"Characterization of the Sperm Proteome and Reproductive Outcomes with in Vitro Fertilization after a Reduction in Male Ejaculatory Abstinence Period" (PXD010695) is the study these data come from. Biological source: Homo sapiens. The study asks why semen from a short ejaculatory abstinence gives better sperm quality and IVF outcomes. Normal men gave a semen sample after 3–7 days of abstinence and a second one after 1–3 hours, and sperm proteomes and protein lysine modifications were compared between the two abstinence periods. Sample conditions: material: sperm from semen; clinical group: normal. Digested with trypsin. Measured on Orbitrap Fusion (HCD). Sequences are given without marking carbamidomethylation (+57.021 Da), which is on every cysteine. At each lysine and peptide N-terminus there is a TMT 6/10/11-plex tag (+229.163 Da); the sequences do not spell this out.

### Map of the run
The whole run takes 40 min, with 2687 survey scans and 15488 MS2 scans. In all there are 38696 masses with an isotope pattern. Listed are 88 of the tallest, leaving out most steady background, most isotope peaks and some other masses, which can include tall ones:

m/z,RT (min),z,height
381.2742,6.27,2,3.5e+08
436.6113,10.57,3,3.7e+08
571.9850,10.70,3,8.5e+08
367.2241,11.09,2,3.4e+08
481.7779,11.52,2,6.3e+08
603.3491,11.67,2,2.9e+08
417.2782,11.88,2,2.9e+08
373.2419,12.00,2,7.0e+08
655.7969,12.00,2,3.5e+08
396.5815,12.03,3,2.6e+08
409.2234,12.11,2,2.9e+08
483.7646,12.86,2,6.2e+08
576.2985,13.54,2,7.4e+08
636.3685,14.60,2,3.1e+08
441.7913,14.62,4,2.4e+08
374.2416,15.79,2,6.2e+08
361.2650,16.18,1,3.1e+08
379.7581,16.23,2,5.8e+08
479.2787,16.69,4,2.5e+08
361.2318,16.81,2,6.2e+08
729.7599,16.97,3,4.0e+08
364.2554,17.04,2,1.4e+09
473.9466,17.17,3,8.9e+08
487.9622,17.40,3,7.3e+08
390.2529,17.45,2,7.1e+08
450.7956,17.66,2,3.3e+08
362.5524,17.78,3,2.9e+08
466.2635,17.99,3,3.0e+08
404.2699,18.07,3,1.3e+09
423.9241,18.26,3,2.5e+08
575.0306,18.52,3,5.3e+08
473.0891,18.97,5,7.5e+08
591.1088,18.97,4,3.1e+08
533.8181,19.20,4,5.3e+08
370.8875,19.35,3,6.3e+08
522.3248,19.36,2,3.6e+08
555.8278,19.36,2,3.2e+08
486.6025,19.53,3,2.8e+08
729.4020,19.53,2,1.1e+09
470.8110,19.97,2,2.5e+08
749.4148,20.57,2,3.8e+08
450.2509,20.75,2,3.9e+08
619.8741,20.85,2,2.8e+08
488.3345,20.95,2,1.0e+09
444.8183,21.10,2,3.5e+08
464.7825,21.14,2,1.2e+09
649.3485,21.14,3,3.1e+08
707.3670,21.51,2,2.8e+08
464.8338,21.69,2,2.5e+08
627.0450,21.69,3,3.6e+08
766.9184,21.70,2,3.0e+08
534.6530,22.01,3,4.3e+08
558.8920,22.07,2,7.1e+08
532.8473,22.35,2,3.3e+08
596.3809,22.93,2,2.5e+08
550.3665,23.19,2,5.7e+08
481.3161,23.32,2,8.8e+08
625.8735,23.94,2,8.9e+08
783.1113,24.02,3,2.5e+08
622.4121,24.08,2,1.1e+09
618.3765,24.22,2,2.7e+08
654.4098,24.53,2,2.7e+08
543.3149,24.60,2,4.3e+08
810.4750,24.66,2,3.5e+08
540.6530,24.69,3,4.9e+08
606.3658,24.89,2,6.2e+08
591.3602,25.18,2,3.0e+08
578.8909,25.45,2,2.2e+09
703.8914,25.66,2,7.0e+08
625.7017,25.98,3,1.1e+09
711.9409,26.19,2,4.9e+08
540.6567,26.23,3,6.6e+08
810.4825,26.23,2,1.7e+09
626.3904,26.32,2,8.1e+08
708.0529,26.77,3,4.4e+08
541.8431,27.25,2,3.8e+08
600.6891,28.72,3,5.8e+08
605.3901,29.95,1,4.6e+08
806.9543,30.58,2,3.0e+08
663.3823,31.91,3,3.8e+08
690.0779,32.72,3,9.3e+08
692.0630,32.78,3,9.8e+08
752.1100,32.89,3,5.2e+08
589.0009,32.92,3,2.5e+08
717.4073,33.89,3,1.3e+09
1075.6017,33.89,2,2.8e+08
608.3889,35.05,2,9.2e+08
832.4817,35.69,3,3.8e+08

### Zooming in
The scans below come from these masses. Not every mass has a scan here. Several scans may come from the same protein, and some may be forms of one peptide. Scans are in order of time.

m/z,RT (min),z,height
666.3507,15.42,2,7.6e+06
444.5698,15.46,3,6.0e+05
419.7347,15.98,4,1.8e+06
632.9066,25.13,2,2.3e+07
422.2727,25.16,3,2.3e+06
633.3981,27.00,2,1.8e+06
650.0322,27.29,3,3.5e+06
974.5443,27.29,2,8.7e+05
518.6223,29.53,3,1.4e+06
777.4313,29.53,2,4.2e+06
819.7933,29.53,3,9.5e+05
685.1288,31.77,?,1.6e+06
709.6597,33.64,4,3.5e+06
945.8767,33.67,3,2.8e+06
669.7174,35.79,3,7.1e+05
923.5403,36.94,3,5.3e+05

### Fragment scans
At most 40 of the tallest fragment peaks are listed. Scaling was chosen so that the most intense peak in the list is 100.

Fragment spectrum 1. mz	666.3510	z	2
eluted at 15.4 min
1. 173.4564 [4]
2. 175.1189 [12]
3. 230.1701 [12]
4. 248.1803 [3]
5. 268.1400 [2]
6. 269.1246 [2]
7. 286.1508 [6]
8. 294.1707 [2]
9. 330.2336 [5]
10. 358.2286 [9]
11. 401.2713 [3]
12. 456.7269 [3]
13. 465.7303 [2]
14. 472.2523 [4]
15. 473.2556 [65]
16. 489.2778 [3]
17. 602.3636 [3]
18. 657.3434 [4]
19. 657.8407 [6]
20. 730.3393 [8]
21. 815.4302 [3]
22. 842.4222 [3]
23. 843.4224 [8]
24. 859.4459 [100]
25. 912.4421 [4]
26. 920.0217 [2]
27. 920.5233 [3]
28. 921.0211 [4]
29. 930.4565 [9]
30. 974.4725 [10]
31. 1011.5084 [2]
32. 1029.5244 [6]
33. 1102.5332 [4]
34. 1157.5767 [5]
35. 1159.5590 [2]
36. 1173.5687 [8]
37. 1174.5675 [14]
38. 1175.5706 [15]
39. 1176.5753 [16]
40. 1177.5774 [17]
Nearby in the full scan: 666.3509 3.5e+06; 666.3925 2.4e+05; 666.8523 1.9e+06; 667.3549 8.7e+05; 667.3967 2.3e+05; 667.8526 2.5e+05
Peptide: QDPCISVQR, 99%
Labelled peaks:
175.1189	y1
489.2778	y4
602.3636	y5
859.4459	y7
974.4725	y8
358.2286	b1
473.2556	b2
730.3393	b4
843.4224	b5
930.4565	b6
1029.5244	b7
1157.5767	b8
286.1508	y2-NH3
472.2523	y4-NH3
842.4222	y7-NH3
912.4421	b6-H2O
1011.5084	b7-H2O
330.2336	a1
815.4302	a5
657.3434	p-H2O 2+
657.8407	p-NH3 2+
230.1701	whole tag

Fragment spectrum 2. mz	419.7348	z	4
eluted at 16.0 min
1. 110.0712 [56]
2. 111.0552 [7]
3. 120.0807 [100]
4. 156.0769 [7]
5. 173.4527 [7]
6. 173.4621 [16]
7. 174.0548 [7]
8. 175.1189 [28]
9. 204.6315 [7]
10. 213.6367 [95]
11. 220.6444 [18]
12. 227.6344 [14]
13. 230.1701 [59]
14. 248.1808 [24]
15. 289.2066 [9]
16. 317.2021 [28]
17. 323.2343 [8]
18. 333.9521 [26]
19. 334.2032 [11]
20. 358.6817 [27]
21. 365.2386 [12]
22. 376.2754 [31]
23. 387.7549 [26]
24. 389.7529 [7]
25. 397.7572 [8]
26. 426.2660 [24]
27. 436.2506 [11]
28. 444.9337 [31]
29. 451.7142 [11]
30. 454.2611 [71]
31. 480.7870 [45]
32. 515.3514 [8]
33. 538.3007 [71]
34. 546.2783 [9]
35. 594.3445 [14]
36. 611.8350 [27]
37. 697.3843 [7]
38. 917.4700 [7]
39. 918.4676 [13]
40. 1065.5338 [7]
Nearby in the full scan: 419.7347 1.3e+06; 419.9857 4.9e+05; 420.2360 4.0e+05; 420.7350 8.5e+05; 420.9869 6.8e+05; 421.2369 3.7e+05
Peptide: SHFDADEIKR, 99%
Labelled peaks:
175.1189	y1
323.2343	y3 2+
387.7549	y4 2+
480.7870	y6 2+
538.3007	y7 2+
611.8350	y8 2+
317.2021	b1
454.2611	b2
227.6344	b2 2+
358.6817	b4 2+
451.7142	b6 2+
515.3514	y2-NH3
436.2506	b2-H2O
289.2066	a1
426.2660	a2
110.0712	immonium H
120.0807	immonium F
230.1701	whole tag

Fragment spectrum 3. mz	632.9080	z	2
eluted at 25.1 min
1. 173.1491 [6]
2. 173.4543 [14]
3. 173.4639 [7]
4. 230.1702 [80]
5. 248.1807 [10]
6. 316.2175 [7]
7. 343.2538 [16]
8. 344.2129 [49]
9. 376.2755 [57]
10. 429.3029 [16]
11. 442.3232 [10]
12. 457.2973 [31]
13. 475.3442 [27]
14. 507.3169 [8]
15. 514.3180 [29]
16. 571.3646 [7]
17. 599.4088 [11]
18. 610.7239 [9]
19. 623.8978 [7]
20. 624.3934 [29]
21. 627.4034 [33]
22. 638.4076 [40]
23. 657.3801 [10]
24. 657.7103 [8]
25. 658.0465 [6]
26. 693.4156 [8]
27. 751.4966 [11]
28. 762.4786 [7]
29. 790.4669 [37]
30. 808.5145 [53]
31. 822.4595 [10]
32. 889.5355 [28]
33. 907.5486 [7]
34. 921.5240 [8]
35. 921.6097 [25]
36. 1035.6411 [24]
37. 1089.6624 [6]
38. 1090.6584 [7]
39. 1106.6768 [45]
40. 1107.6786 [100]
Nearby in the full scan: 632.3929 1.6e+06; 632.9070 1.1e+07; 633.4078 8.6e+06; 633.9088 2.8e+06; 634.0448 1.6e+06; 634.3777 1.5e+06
Peptide: NLGLYVK, 99%
Labelled peaks:
376.2755	y1
475.3442	y2
638.4076	y3
751.4966	y4
808.5145	y5
344.2129	b1
457.2973	b2
514.3180	b3
627.4034	b4
790.4669	b5
889.5355	b6
316.2175	a1
429.3029	a2
599.4088	a4
623.8978	p-H2O 2+
624.3934	p-NH3 2+
230.1702	whole tag

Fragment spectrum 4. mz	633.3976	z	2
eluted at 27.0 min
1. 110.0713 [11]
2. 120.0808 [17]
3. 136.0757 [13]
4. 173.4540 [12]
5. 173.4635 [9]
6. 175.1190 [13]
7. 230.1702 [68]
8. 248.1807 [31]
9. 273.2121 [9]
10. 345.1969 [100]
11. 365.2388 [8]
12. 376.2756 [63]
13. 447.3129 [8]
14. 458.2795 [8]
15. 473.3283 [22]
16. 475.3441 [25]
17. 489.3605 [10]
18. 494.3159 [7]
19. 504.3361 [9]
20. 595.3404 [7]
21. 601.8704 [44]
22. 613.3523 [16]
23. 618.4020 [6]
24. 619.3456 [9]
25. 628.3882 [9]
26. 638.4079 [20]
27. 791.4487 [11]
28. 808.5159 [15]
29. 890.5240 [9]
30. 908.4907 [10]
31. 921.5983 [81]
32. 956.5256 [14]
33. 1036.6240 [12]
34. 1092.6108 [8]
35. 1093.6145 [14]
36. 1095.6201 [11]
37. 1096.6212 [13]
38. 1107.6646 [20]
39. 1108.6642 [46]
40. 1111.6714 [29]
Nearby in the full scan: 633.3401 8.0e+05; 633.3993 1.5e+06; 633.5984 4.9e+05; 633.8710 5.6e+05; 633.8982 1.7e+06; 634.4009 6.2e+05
Relative to scan 3, the neutral mass is about 0.98 Da heavier. Recurring here: that scan's y1, y2, y3 and y5. Moved by the same mass: scan 3's b1 to 345.1969, b2 to 458.2795, b4 to 628.3882, b5 to 791.4487, b6 to 890.5240.
Peptide: N(+0.98)LGLYVK, 98%
Labelled peaks:
376.2756	y1
475.3441	y2
638.4079	y3
808.5159	y5
921.5983	y6
345.1969	b1
458.2795	b2
628.3882	b4
791.4487	b5
890.5240	b6
136.0757	immonium Y
230.1702	whole tag

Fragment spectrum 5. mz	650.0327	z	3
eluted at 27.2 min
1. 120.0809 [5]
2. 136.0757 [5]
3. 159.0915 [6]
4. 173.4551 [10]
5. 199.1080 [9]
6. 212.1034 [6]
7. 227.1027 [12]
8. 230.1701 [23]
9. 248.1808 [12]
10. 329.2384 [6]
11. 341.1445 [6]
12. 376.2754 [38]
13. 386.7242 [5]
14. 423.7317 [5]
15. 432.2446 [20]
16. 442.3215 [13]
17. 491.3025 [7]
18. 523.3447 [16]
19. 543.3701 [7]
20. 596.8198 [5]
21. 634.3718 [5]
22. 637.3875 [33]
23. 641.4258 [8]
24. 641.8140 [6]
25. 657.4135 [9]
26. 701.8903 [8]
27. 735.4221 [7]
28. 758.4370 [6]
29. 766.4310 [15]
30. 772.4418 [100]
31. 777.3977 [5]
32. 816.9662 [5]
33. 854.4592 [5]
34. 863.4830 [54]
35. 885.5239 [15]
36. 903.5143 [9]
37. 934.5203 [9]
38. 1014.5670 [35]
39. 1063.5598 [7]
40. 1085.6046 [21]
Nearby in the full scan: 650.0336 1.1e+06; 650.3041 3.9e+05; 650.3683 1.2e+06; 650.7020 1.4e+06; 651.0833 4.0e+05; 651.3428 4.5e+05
Peptide: VLTNDIEAPENFK, 99%
Labelled peaks:
376.2754	y1
523.3447	y2
637.3875	y3
766.4310	y4
863.4830	y5
432.2446	y5 2+
934.5203	y6
1063.5598	y7
329.2384	b1
442.3215	b2
543.3701	b3
657.4135	b4
772.4418	b5
885.5239	b6
1014.5670	b7
1085.6046	b8
423.7317	y5-NH3 2+
199.1080	internal PE-CO
227.1027	internal PE
341.1445	internal PEN
120.0809	immonium F
230.1701	whole tag

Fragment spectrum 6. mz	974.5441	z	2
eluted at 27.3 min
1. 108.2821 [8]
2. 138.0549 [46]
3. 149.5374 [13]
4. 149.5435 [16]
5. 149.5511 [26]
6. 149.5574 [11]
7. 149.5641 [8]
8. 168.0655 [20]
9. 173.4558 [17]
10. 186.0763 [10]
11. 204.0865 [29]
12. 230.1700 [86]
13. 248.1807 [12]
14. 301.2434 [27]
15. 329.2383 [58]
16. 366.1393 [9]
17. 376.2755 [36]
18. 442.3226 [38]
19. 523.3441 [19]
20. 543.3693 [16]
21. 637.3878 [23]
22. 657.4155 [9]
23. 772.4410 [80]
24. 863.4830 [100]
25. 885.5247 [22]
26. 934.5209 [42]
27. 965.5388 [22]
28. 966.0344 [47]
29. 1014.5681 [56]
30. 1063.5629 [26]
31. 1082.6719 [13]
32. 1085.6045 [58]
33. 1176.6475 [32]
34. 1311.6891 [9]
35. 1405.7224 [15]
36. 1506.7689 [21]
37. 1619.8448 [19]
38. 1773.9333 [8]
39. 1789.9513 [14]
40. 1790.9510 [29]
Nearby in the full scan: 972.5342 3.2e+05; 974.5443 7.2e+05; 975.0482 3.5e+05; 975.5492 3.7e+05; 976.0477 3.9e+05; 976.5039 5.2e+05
The same neutral mass as scan 5, in a different charge state and at about the same time. The peaks in common include scan 5's b7, b8, y1, y2, y3, y5, y6 and y7.
Peptide: VLTNDIEAPENFK, 99%
Labelled peaks:
376.2755	y1
523.3441	y2
637.3878	y3
863.4830	y5
934.5209	y6
1063.5629	y7
1176.6475	y8
1405.7224	y10
1506.7689	y11
1619.8448	y12
329.2383	b1
442.3226	b2
543.3693	b3
657.4155	b4
772.4410	b5
885.5247	b6
1014.5681	b7
1085.6045	b8
1311.6891	b10
301.2434	a1
965.5388	p-H2O 2+
966.0344	p-NH3 2+
230.1700	whole tag

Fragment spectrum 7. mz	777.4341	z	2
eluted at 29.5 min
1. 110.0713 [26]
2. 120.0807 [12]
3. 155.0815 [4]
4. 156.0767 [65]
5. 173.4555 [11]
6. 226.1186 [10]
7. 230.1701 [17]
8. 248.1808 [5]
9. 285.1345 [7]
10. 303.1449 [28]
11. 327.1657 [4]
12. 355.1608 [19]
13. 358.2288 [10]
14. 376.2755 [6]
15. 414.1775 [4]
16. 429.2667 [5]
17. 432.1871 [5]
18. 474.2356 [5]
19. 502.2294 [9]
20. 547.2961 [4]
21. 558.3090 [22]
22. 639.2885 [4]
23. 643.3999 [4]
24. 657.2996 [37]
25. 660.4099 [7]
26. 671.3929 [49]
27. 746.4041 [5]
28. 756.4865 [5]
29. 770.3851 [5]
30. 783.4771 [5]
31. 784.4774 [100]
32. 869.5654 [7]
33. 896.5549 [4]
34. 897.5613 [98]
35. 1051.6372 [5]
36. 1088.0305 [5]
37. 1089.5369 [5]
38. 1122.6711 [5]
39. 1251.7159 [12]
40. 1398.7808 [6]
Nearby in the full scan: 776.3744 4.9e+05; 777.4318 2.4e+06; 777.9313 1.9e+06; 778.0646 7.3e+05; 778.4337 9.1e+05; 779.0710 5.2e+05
Peptide: QAELLLPGAEFH, 99%
Labelled peaks:
156.0767	y1
303.1449	y2
432.1871	y3
657.2996	y6
770.3851	y7
358.2288	b1
429.2667	b2
558.3090	b3
671.3929	b4
784.4774	b5
897.5613	b6
1051.6372	b8
1122.6711	b9
1251.7159	b10
1398.7808	b11
285.1345	y2-H2O
414.1775	y3-H2O
639.2885	y6-H2O
643.3999	a4
756.4865	a5
869.5654	a6
155.0815	internal PG
226.1186	internal PGA
355.1608	internal PGAE
502.2294	internal PGAEF
110.0713	immonium H
120.0807	immonium F
230.1701	whole tag

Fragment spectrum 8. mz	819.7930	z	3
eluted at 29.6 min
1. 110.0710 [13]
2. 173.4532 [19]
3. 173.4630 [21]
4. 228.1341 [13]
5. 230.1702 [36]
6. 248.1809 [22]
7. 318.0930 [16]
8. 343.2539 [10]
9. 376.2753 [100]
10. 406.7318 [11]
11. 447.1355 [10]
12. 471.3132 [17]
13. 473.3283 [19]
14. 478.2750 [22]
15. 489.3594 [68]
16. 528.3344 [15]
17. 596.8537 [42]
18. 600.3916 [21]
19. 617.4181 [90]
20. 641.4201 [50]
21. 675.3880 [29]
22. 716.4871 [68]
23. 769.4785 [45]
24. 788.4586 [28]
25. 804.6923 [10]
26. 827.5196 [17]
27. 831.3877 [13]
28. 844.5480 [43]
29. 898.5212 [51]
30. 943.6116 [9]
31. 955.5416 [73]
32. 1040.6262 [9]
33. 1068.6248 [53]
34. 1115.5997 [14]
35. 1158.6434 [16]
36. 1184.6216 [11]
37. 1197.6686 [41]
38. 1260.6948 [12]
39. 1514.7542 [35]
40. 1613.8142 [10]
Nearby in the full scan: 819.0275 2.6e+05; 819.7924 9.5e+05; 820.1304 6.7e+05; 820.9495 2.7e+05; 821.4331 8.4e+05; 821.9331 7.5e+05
Peptide: LQGLQEGLESDDVQVQIK, 99%
Labelled peaks:
376.2753	y1
489.3594	y2
617.4181	y3
716.4871	y4
844.5480	y5
943.6116	y6
1260.6948	y9
343.2539	b1
471.3132	b2
528.3344	b3
641.4201	b4
769.4785	b5
898.5212	b6
955.5416	b7
1068.6248	b8
1197.6686	b9
1514.7542	b12
1613.8142	b13
600.3916	y3-NH3
827.5196	y5-NH3
1040.6262	y7-H2O
228.1341	internal VQ
318.0930	internal SDD
447.1355	internal ESDD
230.1702	whole tag

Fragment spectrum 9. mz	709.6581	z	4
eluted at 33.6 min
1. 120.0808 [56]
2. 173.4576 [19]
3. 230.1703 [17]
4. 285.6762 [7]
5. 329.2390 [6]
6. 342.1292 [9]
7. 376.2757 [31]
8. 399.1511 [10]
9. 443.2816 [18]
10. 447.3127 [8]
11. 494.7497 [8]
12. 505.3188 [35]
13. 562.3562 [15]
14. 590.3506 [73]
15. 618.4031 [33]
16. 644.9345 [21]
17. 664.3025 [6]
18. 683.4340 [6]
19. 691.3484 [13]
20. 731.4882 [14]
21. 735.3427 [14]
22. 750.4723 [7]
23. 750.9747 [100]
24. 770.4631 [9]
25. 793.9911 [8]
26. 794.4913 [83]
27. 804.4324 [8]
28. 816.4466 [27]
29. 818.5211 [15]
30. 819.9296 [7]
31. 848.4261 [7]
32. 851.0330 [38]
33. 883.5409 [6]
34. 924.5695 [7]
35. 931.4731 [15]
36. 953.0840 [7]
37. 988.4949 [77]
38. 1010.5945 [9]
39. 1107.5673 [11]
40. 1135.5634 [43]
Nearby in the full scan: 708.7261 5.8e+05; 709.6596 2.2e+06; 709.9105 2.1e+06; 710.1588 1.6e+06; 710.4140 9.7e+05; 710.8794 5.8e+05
Peptide: VNFPEN(+0.98)GFLSPDKLSLLEK, 99%
Labelled peaks:
376.2757	y1
505.3188	y2
618.4031	y3
731.4882	y4
818.5211	y5
644.9345	y7 2+
750.9747	y9 2+
794.4913	y10 2+
851.0330	y11 2+
924.5695	y12 2+
953.0840	y13 2+
1010.5945	y14 2+
329.2390	b1
443.2816	b2
590.3506	b3
816.4466	b5
931.4731	b6
988.4949	b7
1135.5634	b8
562.3562	a3
1107.5673	a8
342.1292	internal PEN(+0.98)
399.1511	internal PEN(+0.98)G
683.4340	internal PDKL
770.4631	internal PDKLS
883.5409	internal PDKLSL
120.0808	immonium F
230.1703	whole tag

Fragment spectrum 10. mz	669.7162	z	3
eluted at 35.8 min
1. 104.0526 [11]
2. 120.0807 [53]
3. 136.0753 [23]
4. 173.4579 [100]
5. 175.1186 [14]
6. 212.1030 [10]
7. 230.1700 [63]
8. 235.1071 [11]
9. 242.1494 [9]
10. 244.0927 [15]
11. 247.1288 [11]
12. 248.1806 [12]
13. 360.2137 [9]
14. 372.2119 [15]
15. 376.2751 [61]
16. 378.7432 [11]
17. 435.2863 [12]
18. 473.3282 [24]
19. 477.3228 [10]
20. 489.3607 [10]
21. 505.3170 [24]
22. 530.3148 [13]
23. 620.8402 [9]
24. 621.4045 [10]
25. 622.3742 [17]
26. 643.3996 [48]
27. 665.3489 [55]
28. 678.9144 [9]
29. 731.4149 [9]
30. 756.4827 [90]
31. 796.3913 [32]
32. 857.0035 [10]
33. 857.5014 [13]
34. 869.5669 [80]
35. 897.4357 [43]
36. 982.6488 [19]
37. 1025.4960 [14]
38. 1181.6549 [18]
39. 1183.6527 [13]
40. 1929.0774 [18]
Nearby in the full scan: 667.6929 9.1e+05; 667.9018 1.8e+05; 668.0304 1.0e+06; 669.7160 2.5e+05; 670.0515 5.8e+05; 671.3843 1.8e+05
Peptide: NSVLLLIQTMCEK, 99%
Labelled peaks:
376.2751	y1
505.3170	y2
665.3489	y3
796.3913	y4
897.4357	y5
1025.4960	y6
530.3148	b3
643.3996	b4
756.4827	b5
869.5669	b6
982.6488	b7
242.1494	internal IQ
104.0526	immonium M
230.1700	whole tag

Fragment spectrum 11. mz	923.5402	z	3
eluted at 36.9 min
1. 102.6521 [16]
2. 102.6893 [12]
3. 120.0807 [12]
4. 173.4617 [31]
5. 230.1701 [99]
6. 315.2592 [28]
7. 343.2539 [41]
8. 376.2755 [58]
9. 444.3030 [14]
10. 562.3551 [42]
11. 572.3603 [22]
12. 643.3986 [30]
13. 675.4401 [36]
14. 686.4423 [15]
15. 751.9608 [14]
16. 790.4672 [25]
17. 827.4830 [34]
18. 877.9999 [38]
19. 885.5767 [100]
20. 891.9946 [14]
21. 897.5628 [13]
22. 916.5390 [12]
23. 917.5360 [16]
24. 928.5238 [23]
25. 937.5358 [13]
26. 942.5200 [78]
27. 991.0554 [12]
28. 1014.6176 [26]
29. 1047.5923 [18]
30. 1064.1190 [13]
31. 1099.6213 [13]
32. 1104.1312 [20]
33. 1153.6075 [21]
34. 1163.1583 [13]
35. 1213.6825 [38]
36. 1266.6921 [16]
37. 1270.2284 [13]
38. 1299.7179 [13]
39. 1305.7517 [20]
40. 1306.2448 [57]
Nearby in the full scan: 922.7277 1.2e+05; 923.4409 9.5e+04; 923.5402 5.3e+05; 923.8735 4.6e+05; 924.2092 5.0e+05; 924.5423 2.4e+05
Peptide: ITGAAFFSELMKEPILWK, 99%
Labelled peaks:
376.2755	y1
562.3551	y2
675.4401	y3
885.5767	y5
1014.6176	y6
686.4423	y7 2+
751.9608	y8 2+
916.5390	y11 2+
1163.1583	y16 2+
1213.6825	y17 2+
343.2539	b1
444.3030	b2
572.3603	b4
643.3986	b5
790.4672	b6
937.5358	b7
1153.6075	b9
1266.6921	b10
877.9999	b12 2+
942.5200	b13 2+
991.0554	b14 2+
1047.5923	b15 2+
1104.1312	b16 2+
315.2592	a1
917.5360	p-H2O 3+
120.0807	immonium F
230.1701	whole tag

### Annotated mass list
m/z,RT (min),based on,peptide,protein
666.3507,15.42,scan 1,QDPCISVQR,MROH2B
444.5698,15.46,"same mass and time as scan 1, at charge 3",QDPCISVQR,MROH2B
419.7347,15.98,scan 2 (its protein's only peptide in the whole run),SHFDADEIKR,PPP3R1 (rests on one peptide)
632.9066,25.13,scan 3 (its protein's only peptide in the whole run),NLGLYVK,GANAB (rests on one peptide)
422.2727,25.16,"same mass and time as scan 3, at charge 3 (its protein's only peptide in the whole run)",NLGLYVK,GANAB (rests on one peptide)
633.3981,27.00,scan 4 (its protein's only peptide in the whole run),N(+0.98)LGLYVK,GANAB (rests on one peptide)
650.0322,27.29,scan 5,VLTNDIEAPENFK,MROH2B
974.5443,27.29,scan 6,VLTNDIEAPENFK,MROH2B
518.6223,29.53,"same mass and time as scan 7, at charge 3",QAELLLPGAEFH,TPP1
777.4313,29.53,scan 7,QAELLLPGAEFH,TPP1
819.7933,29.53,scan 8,LQGLQEGLESDDVQVQIK,MROH2B
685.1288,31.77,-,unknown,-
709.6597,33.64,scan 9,VNFPEN(+0.98)GFLSPDKLSLLEK,DNAJA1
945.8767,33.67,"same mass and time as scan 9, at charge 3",VNFPEN(+0.98)GFLSPDKLSLLEK,DNAJA1
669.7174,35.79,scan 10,NSVLLLIQTMCEK,MROH2B
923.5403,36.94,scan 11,ITGAAFFSELMKEPILWK,MROH2B

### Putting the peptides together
- Scans 1, 5, 6, 8, 10 and 11: 5 peptides of Maestro heat-like repeat-containing protein family member 2B (MROH2B, Q7Z745). These scans cover residues 372-384, 915-927, 970-987, 1280-1297 and 1557-1565 of its 1585 residues.